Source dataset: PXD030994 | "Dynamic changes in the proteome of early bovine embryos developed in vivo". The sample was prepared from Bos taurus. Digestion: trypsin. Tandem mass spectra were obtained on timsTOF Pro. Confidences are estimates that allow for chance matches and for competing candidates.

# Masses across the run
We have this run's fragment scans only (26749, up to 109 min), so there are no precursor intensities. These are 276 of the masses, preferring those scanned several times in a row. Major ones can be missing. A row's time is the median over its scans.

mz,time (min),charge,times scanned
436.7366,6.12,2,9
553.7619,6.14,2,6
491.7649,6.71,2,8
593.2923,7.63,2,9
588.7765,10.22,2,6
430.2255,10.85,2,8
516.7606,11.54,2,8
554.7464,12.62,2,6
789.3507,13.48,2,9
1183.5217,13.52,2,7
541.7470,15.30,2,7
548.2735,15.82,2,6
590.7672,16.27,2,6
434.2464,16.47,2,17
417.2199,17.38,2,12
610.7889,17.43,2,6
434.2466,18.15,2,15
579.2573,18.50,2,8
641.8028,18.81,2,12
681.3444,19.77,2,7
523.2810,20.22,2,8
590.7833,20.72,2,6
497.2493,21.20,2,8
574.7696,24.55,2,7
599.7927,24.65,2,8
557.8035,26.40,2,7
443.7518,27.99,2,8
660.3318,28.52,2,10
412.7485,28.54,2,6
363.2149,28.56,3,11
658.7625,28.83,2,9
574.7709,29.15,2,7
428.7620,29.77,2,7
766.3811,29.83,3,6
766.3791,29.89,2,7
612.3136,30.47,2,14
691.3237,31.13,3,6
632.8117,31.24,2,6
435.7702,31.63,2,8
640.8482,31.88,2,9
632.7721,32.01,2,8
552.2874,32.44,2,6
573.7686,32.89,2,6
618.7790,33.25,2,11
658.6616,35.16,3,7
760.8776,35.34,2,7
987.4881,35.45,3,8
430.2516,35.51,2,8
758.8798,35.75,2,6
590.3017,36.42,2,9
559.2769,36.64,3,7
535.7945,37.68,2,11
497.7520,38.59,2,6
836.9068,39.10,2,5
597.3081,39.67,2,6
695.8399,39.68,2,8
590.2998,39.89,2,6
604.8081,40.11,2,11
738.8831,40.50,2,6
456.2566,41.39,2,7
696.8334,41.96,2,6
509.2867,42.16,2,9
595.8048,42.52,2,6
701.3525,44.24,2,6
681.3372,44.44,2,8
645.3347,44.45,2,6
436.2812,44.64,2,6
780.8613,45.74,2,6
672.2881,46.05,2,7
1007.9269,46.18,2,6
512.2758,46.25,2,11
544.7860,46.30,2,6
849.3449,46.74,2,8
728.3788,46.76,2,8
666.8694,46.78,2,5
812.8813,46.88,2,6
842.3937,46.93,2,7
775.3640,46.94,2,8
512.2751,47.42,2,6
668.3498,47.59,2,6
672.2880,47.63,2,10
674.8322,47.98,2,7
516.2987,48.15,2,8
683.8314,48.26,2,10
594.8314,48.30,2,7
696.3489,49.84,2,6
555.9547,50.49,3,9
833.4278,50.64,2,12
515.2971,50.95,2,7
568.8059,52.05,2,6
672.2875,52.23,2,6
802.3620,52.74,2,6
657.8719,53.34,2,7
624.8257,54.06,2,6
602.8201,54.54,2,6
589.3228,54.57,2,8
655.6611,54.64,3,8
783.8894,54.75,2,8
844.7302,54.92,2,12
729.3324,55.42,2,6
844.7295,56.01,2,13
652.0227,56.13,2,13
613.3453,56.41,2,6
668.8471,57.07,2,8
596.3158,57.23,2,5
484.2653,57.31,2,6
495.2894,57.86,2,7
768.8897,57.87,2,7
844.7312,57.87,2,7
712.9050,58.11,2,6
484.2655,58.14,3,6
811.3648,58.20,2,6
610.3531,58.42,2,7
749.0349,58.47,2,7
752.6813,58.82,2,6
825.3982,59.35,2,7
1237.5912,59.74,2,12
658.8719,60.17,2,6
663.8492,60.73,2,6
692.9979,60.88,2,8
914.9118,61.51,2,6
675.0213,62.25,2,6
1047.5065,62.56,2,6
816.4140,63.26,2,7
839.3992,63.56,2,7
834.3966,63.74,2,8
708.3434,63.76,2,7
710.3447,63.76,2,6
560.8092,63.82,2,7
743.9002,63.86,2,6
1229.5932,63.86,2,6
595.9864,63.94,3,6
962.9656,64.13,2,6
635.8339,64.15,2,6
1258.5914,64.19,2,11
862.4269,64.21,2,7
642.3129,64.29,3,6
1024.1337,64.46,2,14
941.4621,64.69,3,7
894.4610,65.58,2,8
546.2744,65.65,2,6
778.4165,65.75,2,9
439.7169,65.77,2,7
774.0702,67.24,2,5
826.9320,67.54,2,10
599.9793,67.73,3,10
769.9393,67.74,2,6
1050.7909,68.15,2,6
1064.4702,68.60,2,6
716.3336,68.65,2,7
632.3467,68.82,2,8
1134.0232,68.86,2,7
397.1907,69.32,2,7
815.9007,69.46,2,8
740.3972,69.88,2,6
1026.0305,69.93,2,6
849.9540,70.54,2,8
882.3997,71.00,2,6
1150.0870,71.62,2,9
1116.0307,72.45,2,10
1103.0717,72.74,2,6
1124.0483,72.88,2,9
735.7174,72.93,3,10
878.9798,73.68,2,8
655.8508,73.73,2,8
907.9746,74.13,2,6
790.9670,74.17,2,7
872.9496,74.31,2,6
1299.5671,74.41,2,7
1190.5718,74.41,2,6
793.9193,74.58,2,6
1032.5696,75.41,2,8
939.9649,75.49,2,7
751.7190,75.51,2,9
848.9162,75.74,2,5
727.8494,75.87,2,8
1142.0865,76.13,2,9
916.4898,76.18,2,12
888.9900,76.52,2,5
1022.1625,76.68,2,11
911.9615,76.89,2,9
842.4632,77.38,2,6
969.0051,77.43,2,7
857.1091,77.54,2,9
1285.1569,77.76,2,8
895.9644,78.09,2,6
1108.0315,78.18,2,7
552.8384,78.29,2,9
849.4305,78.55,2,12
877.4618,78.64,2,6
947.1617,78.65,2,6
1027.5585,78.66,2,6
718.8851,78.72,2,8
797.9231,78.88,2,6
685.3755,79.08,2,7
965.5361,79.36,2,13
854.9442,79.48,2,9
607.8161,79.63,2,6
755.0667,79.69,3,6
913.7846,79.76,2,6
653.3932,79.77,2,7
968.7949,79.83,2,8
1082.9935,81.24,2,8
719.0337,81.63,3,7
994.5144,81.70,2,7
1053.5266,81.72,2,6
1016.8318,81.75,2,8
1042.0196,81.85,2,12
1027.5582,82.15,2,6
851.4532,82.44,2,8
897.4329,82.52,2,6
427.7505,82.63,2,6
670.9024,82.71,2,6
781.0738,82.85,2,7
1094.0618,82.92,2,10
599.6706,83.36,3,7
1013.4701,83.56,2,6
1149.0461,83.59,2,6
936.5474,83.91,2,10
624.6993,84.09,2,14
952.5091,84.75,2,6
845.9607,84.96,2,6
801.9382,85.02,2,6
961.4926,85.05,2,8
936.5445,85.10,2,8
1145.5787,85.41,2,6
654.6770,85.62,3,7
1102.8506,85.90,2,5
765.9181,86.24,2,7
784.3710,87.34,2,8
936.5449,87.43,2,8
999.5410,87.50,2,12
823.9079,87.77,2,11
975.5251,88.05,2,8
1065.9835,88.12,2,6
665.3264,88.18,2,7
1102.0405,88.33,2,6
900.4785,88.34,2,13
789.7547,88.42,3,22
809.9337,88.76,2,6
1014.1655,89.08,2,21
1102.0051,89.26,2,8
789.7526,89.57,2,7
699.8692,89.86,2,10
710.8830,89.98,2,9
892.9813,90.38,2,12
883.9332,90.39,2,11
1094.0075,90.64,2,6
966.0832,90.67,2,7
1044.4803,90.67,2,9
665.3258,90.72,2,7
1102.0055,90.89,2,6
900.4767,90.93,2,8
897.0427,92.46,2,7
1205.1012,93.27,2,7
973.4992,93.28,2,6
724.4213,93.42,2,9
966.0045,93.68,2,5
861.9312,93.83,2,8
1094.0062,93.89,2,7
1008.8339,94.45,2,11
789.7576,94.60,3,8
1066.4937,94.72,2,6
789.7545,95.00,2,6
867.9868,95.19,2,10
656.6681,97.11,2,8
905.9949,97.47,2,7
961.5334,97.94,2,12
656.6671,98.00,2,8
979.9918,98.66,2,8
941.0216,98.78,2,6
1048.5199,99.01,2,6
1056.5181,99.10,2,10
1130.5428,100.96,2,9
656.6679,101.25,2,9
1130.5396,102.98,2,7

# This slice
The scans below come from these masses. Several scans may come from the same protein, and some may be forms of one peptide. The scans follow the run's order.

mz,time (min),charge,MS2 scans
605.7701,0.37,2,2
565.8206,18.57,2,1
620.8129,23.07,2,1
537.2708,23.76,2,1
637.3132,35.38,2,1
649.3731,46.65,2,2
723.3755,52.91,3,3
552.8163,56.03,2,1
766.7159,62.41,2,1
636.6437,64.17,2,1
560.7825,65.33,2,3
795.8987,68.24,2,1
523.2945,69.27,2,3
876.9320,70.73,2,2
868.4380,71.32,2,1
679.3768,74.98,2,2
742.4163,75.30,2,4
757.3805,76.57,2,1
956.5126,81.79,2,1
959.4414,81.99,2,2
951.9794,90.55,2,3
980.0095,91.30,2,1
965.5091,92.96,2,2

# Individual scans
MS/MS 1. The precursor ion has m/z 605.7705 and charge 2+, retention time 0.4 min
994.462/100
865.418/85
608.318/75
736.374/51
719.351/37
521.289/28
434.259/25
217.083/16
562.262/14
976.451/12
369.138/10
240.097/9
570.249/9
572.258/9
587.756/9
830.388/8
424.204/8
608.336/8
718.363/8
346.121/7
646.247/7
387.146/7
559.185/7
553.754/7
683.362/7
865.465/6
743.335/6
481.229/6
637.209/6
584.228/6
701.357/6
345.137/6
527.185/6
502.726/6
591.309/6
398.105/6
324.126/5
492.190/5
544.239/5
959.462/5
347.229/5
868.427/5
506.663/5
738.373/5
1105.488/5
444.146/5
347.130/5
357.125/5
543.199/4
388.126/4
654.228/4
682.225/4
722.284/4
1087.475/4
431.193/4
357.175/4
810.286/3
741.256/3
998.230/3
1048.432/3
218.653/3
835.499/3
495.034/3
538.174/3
Best candidate: SEEEQSSSSLK
Match confidence: 99%
Alternatives: none
From: Heterogeneous nuclear ribonucleoprotein C (HNRNPC, F6R631)
Peak identities: y9 994.462 | y8 865.418 | y6 608.318 | y7 736.374 | y7-NH3 719.351 | y5 521.289 | y4 434.259 | b2 217.083 | y10²⁺ 562.262 | y9-H2O 976.451 | internal-EEQ-H2O 369.138 | y8-H2O²⁺ 424.204 | y7-H2O 718.363 | b3 346.121 | internal-EEQ 387.146 | y10-NH3²⁺ 553.754 | internal-EQS 345.137 | y6-NH3 591.309 | y3 347.229 | y10-H2O 1105.488

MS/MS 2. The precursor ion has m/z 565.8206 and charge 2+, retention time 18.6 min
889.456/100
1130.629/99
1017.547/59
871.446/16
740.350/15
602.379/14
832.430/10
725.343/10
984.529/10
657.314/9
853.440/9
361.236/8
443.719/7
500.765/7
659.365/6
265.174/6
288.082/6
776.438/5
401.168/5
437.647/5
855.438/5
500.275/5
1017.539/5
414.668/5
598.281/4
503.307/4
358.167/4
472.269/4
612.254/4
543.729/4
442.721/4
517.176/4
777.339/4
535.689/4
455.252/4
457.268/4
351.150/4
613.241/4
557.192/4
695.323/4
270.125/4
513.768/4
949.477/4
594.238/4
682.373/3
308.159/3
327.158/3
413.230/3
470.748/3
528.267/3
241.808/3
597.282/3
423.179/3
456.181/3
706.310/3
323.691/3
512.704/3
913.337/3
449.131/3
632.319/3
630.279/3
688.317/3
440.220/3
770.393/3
Best candidate: LKGDDLQTIK
Match confidence: 99%
Alternatives: none
From: Heterogeneous nuclear ribonucleoprotein C (HNRNPC, F6R631)
Peak identities: y8 889.456 | prec 1130.629 | y9 1017.547 | b8 871.446 | y5 602.379 | y7 832.430 | b9 984.529 | b8-H2O 853.440 | y3 361.236 | y9-NH3²⁺ 500.765 | internal-GDD 288.082 | y9-H2O²⁺ 500.275 | y4-NH3 472.269 | b7 770.393

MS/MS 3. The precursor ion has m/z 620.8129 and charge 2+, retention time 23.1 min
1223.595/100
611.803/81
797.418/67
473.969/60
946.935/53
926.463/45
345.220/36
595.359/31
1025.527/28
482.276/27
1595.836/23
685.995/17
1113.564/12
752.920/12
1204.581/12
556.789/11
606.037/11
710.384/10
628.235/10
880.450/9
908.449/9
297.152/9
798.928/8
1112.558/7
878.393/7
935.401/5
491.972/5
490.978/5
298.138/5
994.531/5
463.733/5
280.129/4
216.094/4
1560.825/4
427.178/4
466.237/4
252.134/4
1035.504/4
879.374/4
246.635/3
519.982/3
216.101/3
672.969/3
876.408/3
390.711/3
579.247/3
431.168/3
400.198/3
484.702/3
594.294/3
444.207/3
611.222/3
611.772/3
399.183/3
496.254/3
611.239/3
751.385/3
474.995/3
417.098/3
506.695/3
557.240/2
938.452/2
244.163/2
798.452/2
Best candidate: QSVESDIHGLR
Match confidence: 99%
Alternatives: none
From: KRT18 protein (KRT18, A6H7D3)
Peak identities: prec-H2O²⁺ 611.803 | y7 797.418 | y8 926.463 | y3 345.220 | y5 595.359 | y9 1025.527 | y4 482.276 | y10²⁺ 556.789 | y6 710.384 | y8-H2O 908.449 | b3-H2O 297.152 | y10 1112.558 | b8-H2O 878.393 | b9-H2O 935.401 | b3-NH3 298.138 | y8²⁺ 463.733 | b4-NH3 427.178 | b8-NH3 879.374 | b2 216.101 | b4 444.207

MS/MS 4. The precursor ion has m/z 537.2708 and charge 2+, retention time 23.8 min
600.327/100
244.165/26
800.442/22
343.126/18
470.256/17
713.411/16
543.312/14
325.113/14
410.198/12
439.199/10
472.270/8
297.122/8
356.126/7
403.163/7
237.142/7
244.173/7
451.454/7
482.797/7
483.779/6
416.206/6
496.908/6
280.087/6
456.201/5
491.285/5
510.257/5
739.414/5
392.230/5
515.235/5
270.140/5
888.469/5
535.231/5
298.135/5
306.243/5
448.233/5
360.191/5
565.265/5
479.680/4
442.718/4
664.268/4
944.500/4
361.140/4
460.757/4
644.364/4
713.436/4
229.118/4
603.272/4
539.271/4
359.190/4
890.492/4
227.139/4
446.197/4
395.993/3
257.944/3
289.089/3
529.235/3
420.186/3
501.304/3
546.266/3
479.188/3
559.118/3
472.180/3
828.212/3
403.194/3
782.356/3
Best candidate: EGSSIGAIDPK
Match confidence: 99%
Alternatives: none
From: Citrate synthase, mitochondrial (CS, Q29RK1)
Peak identities: y6 600.327 | y2 244.165 | y8 800.442 | b4-H2O 343.126 | y7 713.411 | y5 543.312 | y4 472.270 | b5-H2O 456.201 | y10 944.500 | b4 361.140 | internal-ID 229.118 | y3 359.190 | y2-NH3 227.139

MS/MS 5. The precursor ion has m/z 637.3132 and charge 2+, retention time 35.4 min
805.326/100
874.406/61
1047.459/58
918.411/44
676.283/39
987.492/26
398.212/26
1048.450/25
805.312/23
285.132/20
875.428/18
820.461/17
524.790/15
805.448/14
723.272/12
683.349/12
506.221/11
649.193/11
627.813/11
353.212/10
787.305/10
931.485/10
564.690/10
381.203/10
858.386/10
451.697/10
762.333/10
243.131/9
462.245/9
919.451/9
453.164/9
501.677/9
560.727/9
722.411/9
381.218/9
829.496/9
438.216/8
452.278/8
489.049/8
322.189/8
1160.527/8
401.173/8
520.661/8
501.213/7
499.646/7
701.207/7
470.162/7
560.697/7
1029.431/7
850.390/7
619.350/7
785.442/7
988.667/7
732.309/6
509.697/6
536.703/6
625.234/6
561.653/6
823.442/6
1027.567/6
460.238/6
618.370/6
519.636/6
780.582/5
Best candidate: ILELEEENER
Match confidence: 99%
Alternatives: none
From: Golgin B1 (GOLGB1, A0AAA9SMB5)
Peak identities: y6 805.326 | y8 1047.459 | y7 918.411 | y5 676.283 | y6-H2O 787.305 | y9 1160.527 | y3-NH3 401.173 | internal-ELEE 501.213 | y8-H2O 1029.431

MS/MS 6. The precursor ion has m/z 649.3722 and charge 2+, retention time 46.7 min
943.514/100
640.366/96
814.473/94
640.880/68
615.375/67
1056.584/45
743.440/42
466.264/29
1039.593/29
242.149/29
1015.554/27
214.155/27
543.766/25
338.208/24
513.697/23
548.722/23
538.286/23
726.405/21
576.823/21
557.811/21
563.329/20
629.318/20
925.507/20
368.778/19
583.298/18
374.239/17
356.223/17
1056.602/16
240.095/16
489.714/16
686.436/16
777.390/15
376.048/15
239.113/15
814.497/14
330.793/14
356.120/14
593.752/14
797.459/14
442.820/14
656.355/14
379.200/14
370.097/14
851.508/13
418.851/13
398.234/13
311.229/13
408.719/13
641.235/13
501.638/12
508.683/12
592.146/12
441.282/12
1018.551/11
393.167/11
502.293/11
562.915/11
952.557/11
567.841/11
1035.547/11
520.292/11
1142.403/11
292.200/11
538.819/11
Best candidate: QLLEAQLQQVK
Match confidence: 99%
Alternatives: none
From: Golgin B1 (GOLGB1, A0AAA9SMB5)
Peak identities: y8 943.514 | prec-H2O²⁺ 640.366 | y7 814.473 | y5 615.375 | y6 743.440 | b4-H2O 466.264 | y9-NH3 1039.593 | b2 242.149 | a2 214.155 | b3-NH3 338.208 | b5-NH3 538.286 | y6-NH3 726.405 | y10-NH3²⁺ 576.823 | y8-H2O 925.507 | y3 374.239 | y9 1056.602 | y7-NH3 797.459 | y4 502.293 | b9-NH3 1035.547 | y9-NH3²⁺ 520.292

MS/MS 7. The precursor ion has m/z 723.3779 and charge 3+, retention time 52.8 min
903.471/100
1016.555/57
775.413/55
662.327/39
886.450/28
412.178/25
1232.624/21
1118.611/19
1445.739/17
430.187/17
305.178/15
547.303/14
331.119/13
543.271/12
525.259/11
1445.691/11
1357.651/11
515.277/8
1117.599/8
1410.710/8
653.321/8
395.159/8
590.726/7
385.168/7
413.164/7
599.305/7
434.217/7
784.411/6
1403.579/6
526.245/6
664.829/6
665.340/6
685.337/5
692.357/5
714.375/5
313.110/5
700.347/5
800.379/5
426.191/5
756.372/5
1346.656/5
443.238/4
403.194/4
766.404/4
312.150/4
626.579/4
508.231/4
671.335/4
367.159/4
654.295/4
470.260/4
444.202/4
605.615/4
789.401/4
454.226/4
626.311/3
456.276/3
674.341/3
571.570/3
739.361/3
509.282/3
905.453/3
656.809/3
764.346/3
Best candidate: unassigned

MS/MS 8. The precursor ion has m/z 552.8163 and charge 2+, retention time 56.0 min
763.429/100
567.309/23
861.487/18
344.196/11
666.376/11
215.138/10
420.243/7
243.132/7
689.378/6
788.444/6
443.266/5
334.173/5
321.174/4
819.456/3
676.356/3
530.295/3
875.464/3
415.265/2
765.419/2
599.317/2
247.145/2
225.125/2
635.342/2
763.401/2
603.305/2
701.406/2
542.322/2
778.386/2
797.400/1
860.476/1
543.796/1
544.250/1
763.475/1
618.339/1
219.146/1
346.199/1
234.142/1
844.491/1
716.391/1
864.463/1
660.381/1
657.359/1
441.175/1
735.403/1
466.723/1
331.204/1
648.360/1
Best candidate: EIVPVFVSSK
Match confidence: 99%
Alternatives: none
From: Acetyl-CoA acetyltransferase 2 (ACAT2, Q17QI3)
Peak identities: y7 763.429 | y5 567.309 | internal-PVF 344.196 | y6 666.376 | a2 215.138 | y4 420.243 | b2 243.132 | internal-FVS 334.173 | y3 321.174 | internal-PVFVS 530.295 | y2 234.142 | y8-H2O 844.491 | y6-H2O 648.360

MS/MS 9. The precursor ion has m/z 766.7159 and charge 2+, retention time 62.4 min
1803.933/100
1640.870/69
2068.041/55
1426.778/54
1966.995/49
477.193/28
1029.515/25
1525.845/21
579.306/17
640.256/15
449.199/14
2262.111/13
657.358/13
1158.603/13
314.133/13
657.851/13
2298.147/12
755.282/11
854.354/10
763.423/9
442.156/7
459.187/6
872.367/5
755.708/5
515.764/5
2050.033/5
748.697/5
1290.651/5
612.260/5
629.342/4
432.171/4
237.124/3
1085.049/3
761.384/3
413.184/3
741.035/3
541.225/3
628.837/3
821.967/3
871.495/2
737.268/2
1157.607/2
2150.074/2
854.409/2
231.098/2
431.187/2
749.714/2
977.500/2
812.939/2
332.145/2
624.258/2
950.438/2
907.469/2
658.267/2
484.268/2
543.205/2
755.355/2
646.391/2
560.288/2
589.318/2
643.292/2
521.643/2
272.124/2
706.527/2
Best candidate: none found

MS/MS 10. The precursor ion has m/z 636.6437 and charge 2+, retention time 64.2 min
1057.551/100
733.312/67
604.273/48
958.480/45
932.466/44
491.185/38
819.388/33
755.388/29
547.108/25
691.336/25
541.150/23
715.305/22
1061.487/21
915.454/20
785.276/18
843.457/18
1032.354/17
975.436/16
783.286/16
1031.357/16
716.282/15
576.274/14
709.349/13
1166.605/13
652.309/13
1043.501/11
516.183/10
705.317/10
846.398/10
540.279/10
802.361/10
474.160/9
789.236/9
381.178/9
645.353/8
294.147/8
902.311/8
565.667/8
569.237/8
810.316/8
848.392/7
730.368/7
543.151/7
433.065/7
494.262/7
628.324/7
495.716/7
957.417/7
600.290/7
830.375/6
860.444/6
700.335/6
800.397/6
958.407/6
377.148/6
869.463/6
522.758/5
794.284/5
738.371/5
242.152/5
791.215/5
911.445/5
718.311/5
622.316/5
Best candidate: unassigned

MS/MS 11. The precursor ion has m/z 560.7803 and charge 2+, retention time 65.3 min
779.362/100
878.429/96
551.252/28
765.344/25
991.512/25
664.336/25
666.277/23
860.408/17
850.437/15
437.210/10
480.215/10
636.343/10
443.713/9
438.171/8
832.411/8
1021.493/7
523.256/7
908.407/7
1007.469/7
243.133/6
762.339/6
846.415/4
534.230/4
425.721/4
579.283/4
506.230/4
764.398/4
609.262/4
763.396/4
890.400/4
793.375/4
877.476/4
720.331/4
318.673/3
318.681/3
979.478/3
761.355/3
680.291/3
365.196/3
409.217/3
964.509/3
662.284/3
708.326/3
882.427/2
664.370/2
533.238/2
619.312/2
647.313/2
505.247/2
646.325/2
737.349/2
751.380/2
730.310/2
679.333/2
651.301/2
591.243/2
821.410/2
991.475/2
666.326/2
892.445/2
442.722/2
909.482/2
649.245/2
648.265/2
Best candidate: IEGLGGSVM[Oxidation]NK
Match confidence: 99%
Alternatives: none
From: Protein phosphatase, Mg2+/Mn2+ dependent 1D (PPM1D, E1BD03)
Peak identities: y9 878.429 | b9 860.408 | a9 832.411 | y10 1007.469 | b2 243.133 | y7 708.326 | y6 651.301 | y8 821.410

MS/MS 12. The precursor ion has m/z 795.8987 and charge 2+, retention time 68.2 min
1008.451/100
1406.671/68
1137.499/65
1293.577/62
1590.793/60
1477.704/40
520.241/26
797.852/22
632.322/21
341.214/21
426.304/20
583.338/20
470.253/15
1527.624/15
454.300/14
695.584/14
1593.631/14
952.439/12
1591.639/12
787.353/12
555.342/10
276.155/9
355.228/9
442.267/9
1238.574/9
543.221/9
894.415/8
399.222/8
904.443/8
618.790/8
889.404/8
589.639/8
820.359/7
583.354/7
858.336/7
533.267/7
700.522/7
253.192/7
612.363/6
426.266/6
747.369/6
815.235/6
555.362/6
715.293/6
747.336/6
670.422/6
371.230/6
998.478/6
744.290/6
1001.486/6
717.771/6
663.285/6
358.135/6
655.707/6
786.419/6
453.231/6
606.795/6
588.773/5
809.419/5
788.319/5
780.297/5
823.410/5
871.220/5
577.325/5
Best candidate: LAIGVEGGFDLNEEK
Match confidence: 99%
Alternatives: none
From: Ubiquitin carboxyl-terminal hydrolase (USP5, F1N3P2)
Peak identities: y9 1008.451 | y13 1406.671 | y10 1137.499 | y12 1293.577 | prec 1590.793 | y14 1477.704 | y5 632.322 | internal-AIGV 341.214 | a5 426.304 | b6 583.338 | b5 454.300 | a6 555.342 | y2 276.155 | b4 355.228 | y7 894.415 | internal-IGVE 399.222 | y11²⁺ 618.790 | y6 747.336

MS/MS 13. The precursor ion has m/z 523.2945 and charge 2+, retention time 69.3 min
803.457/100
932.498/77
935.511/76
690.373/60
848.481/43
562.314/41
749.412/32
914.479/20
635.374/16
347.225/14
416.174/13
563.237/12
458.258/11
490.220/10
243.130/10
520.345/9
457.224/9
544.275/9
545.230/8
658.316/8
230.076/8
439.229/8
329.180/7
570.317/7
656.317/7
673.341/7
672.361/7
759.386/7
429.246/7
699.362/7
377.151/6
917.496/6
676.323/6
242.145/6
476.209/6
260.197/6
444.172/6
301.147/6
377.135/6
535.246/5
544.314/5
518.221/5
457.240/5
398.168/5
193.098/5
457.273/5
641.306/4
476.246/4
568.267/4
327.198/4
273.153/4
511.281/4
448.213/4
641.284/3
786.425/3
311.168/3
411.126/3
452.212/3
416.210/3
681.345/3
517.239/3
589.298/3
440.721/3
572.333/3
Best candidate: LQSQIETVK
Match confidence: 95%
Alternatives: none
From: Keratin, type II cytoskeletal 78 (KRT78, A6QNX5) (or a close relative)
Peak identities: y8 932.498 | y8-H2O 914.479 | y3 347.225 | y4-H2O 458.258 | b4-H2O 439.229 | b3 329.180 | b5 570.317 | b6 699.362 | b2 242.145 | b4 457.240 | y7-H2O 786.425 | b3-H2O 311.168 | b6-H2O 681.345 | y5-NH3 572.333

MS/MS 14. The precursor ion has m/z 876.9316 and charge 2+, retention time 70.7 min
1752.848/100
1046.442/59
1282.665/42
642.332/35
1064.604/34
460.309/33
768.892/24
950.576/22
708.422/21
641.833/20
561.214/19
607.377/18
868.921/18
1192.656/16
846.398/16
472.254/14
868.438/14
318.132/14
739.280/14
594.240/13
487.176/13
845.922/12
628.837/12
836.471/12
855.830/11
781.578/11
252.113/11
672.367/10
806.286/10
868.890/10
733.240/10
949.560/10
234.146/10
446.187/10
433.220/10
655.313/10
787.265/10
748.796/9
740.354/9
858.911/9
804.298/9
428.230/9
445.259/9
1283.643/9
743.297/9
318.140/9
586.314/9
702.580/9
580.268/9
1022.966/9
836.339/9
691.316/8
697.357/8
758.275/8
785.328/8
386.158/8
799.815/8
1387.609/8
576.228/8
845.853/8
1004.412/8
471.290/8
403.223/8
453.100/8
Best candidate: TDTNEQDLQTFLLSK
Match confidence: 99%
Alternatives: none
From: mTERF protein (MTERF, Q08DU7)
Peak identities: y9 1064.604 | y4 460.309 | y13²⁺ 768.892 | y6 708.422 | b5 561.214 | y5 607.377 | y10 1192.656 | prec-NH3²⁺ 868.438 | b3 318.132 | internal-NEQD 487.176 | y8 949.560 | y2 234.146 | b7-NH3 787.265 | b7 804.298

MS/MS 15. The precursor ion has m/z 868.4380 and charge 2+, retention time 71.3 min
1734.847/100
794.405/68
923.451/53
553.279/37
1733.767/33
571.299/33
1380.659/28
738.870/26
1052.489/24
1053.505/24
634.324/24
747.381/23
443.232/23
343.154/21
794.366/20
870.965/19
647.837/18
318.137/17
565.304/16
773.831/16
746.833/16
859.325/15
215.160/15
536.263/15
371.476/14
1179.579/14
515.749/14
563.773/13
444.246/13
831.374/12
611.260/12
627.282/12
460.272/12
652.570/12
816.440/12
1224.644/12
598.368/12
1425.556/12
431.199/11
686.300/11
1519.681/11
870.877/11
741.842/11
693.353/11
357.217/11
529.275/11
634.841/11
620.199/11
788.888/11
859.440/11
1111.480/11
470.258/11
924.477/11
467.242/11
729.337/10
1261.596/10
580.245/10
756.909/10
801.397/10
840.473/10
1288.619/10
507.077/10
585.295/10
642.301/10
Best candidate: ELLSQLEETQNLYR
Match confidence: 99%
Alternatives: none
From: Golgin B1 (GOLGB1, A0AAA9SMB5)
Peak identities: y6 794.405 | y7 923.451 | b5 571.299 | y11 1380.659 | y12-NH3²⁺ 738.870 | y8 1052.489 | y12²⁺ 747.381 | y4 565.304 | y5 693.353 | prec-H2O²⁺ 859.440

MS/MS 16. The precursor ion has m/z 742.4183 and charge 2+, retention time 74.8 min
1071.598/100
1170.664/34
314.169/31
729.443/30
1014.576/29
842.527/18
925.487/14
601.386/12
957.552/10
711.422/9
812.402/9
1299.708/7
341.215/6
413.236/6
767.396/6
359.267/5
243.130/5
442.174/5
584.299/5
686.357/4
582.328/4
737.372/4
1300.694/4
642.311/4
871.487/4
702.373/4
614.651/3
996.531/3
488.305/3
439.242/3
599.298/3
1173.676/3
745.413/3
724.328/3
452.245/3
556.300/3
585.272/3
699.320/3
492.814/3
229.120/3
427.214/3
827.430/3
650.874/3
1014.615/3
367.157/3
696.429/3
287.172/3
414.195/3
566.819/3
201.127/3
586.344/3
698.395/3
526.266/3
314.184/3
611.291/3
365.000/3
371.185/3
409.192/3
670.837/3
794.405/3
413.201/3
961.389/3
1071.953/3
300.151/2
Best candidate: ALEVGGDLQLELVK
Match confidence: 99%
Alternatives: none
From: Galectin (LGALS7, A0A3Q1MTP5)
Peak identities: y10 1071.598 | y11 1170.664 | b3 314.169 | y6 729.443 | y9 1014.576 | y7 842.527 | y5 601.386 | y8 957.552 | y12 1299.708 | b4 413.236 | y3 359.267 | internal-LE 243.130 | b8-H2O 737.372 | b7 642.311 | b10 996.531 | y4 488.305 | b5-H2O 452.245 | internal-GDLQ 414.195

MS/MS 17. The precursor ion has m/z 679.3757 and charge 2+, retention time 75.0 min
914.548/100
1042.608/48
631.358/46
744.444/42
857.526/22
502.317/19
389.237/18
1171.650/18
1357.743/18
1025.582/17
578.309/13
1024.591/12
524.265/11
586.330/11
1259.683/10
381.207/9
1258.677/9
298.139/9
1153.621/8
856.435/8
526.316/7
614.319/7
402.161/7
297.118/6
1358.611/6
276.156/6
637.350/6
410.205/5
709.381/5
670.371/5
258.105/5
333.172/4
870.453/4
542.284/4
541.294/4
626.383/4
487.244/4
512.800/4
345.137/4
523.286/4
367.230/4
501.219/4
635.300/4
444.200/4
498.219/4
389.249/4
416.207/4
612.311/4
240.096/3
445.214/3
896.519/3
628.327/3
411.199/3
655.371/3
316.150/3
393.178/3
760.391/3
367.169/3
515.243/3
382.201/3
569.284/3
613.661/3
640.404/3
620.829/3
Best candidate: VSEQGLIEILEK
Match confidence: 99%
Alternatives: none
From: Programmed cell death protein 5 (PDCD5, Q2HJH9)
Peak identities: y8 914.548 | y9 1042.608 | y5 631.358 | y6 744.444 | y7 857.526 | y4 502.317 | y3 389.237 | y10 1171.650 | prec 1357.743 | y9-NH3 1025.582 | y9-H2O 1024.591 | y10²⁺ 586.330 | y11 M+1 1259.683 | y11 1258.677 | b3-H2O 298.139 | y10-H2O 1153.621 | b8 856.435 | b6 614.319 | internal-SEQG 402.161 | y2 276.156 | b7-H2O 709.381 | prec-H2O²⁺ 670.371 | internal-EQ 258.105 | y9-H2O²⁺ 512.800 | internal-SEQ 345.137 | b5 501.219 | b4 444.200 | internal-EQ-H2O 240.096 | b3 316.150 | y11-H2O²⁺ 620.829

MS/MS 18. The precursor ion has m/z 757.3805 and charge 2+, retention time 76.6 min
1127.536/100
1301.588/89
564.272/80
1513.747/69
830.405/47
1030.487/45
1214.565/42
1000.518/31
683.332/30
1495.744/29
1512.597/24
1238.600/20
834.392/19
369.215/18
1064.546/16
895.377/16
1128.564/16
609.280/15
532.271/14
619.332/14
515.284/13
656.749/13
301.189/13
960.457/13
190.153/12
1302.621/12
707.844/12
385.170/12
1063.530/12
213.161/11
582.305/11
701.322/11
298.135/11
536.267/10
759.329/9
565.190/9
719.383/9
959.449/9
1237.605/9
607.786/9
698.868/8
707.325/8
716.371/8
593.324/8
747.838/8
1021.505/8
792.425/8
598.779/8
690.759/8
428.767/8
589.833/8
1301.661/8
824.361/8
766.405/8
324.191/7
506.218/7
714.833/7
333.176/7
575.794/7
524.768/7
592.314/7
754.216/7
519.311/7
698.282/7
Best candidate: VLSSPAEFFELM[Oxidation]K
Match confidence: 99%
Alternatives: none
From: CDP-diacylglycerol--glycerol-3-phosphate 3-phosphatidyltransferase, mitochondrial (PGS1, Q2KJ28)
Peak identities: y9 1127.536 | y11 1301.588 | y9²⁺ 564.272 | prec 1513.747 | y6 830.405 | y8 1030.487 | y10 1214.565 | y5 683.332 | b4-H2O 369.215 | y9-CH4SO²⁺ 532.271 | y12²⁺ 707.844 | internal-SPAE 385.170 | y9-CH4SO 1063.530 | b2 213.161 | internal-PAE 298.135 | y4 536.267 | y7 959.449 | y11-CH4SO 1237.605 | y10²⁺ 607.786 | y10-H2O²⁺ 598.779 | y6-CH4SO 766.405

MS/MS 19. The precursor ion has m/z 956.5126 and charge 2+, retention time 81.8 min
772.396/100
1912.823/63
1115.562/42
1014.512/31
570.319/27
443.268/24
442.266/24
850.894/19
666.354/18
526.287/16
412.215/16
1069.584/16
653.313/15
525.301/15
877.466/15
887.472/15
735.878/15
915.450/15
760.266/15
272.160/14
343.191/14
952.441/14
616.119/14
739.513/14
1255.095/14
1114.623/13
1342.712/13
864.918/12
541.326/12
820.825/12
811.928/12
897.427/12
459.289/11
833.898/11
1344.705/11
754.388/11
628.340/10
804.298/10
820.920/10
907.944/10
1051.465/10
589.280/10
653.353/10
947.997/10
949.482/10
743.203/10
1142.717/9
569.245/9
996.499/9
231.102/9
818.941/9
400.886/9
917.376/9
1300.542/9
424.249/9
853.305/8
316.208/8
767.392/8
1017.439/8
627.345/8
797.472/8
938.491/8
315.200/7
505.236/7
Best candidate: SAIAVQGGLTELPWDGGLK
Match confidence: 99%
Alternatives: none
From: Glycerol-3-phosphate acyltransferase 3 (GPAT3, E1BGF8)
Peak identities: y7 772.396 | y10 1115.562 | y9 1014.512 | b6 570.319 | b5 442.266 | b8-H2O 666.354 | y17²⁺ 877.466 | y14²⁺ 735.878 | b3 272.160 | b4 343.191 | y13 1342.712 | y16-H2O²⁺ 811.928 | y7-H2O 754.388 | y16²⁺ 820.920 | prec-NH3²⁺ 947.997 | y9-H2O 996.499 | b5-H2O 424.249 | b7 627.345 | a4 315.200

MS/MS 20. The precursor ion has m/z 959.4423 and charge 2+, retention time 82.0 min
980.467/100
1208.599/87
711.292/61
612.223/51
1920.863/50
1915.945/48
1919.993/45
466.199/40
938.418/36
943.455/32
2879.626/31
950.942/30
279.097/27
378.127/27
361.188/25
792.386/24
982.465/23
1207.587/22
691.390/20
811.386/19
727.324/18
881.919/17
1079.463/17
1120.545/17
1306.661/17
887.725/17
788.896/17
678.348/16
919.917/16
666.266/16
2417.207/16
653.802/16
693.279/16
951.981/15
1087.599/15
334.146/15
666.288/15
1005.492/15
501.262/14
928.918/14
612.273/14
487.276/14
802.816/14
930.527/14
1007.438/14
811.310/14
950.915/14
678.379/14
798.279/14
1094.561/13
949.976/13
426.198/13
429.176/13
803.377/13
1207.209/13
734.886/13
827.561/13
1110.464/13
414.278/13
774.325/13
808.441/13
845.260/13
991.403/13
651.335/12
Best candidate: DYADFVNLSTNLVGM[Oxidation]DK
Match confidence: 90%
Alternatives: none
From: Conserved oligomeric Golgi complex subunit 2 (COG2, F1MQ89)
Peak identities: y9 980.467 | b6 711.292 | b5 612.223 | y4 466.199 | b8 938.418 | prec-NH3²⁺ 950.942 | b2 279.097 | internal-FVN 361.188 | y7 792.386 | y11 1207.587 | y15-H2O²⁺ 811.386 | y12 1306.661 | y6 678.348 | b6-H2O 693.279 | y5-CH4SO 501.262 | b9-H2O 1007.438

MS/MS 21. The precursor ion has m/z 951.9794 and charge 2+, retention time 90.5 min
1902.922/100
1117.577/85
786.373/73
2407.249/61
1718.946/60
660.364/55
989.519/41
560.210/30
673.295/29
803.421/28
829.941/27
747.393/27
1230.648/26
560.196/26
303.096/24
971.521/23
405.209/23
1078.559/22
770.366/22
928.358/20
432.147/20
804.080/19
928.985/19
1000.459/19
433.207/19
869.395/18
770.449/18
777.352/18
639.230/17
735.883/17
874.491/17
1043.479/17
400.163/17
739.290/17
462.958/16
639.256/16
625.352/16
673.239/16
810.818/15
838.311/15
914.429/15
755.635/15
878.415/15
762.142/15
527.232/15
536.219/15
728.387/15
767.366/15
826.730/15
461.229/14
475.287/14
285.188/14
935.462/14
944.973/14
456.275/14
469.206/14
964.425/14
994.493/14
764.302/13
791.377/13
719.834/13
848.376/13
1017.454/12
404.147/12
Best candidate: NMADQIIQEISGQIQSK
Match confidence: 99%
Alternatives: none
From: Transketolase (TKT, Q6B855)
Peak identities: y10 1117.577 | b7 786.373 | y6 660.364 | y9 989.519 | b5 560.210 | b6 673.295 | y7 747.393 | y11 1230.648 | y9-H2O 971.521 | b4 432.147 | b9 1043.479 | b8 914.429 | y4 475.287

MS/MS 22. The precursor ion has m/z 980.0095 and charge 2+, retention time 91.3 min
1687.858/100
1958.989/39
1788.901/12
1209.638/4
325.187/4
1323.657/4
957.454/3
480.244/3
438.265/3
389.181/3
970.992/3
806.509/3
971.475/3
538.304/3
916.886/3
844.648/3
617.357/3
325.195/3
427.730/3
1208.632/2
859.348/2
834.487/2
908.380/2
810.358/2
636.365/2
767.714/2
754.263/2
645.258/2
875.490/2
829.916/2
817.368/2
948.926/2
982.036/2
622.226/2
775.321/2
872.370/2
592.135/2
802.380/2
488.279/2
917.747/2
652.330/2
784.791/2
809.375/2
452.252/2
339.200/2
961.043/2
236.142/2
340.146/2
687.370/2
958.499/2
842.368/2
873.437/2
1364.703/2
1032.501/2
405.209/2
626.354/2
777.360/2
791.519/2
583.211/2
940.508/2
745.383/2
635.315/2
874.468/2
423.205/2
Best candidate: VATPPAVDPAEFFVLTER
Match confidence: 90%
Alternatives: none
From: Small ribosomal subunit protein mS26 (MRPS26, Q3SZ86)
Peak identities: y15 1687.858 | y16 1788.901 | y11 1323.657 | internal-PPAVD 480.244 | prec-H2O²⁺ 970.992 | y5 617.357 | y10 1208.632 | b7 636.365 | y3 405.209

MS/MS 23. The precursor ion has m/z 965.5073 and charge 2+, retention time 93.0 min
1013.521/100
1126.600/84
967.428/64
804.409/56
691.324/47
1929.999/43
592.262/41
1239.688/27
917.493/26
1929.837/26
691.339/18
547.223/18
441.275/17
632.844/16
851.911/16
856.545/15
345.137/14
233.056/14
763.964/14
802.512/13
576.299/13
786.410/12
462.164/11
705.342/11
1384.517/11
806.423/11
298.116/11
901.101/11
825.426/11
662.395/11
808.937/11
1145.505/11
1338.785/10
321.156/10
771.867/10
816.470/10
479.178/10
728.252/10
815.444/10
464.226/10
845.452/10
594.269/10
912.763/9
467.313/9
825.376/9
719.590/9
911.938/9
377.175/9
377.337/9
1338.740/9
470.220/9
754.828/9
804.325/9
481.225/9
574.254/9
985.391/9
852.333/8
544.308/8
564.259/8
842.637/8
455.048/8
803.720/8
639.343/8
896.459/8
Best candidate: VHQDTYIRIVLENSSR
Match confidence: 90%
Alternatives: none
From: Engulfment and cell motility protein 2 (ELMO2, A4FUD6)
Peak identities: b8 1013.521 | b9 1126.600 | y7 804.409 | prec 1929.999 | y5 592.262 | y8 917.493 | internal-QDT 345.137 | y7-H2O 786.410 | y6 705.342 | b11 1338.740 | y5-H2O 574.254

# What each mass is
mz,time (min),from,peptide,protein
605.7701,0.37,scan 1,SEEEQSSSSLK,HNRNPC
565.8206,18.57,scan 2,LKGDDLQTIK,HNRNPC
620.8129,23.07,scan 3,QSVESDIHGLR,KRT18
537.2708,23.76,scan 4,EGSSIGAIDPK,CS
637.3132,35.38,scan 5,ILELEEENER,GOLGB1
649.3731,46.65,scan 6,QLLEAQLQQVK,GOLGB1
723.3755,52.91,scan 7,no label,-
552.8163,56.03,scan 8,EIVPVFVSSK,ACAT2
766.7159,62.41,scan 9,no label,-
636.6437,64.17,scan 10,no label,-
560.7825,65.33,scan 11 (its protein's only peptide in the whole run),IEGLGGSVM[Oxidation]NK,PPM1D (rests on one peptide)
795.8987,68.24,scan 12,LAIGVEGGFDLNEEK,USP5
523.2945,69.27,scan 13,LQSQIETVK,KRT78 (or a close relative)
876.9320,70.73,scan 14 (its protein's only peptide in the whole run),TDTNEQDLQTFLLSK,MTERF (rests on one peptide)
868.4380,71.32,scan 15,ELLSQLEETQNLYR,GOLGB1
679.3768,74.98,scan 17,VSEQGLIEILEK,PDCD5
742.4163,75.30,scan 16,ALEVGGDLQLELVK,LGALS7
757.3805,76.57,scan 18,VLSSPAEFFELM[Oxidation]K,PGS1
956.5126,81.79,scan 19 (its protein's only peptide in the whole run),SAIAVQGGLTELPWDGGLK,GPAT3 (rests on one peptide)
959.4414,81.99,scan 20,DYADFVNLSTNLVGM[Oxidation]DK,COG2
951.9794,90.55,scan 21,NMADQIIQEISGQIQSK,TKT
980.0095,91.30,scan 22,VATPPAVDPAEFFVLTER,MRPS26
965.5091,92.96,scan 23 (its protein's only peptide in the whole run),VHQDTYIRIVLENSSR,ELMO2 (rests on one peptide)

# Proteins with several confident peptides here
- Scans 1 and 2: 2 peptides of Heterogeneous nuclear ribonucleoprotein C (HNRNPC, F6R631). These scans cover residues 189-198 and 234-244 of its 307 residues.
- Scans 5, 6 and 15: 3 peptides of Golgin B1 (GOLGB1, A0AAA9SMB5). These scans cover residues 1699-1708, 2298-2311 and 2563-2573 of its 3273 residues.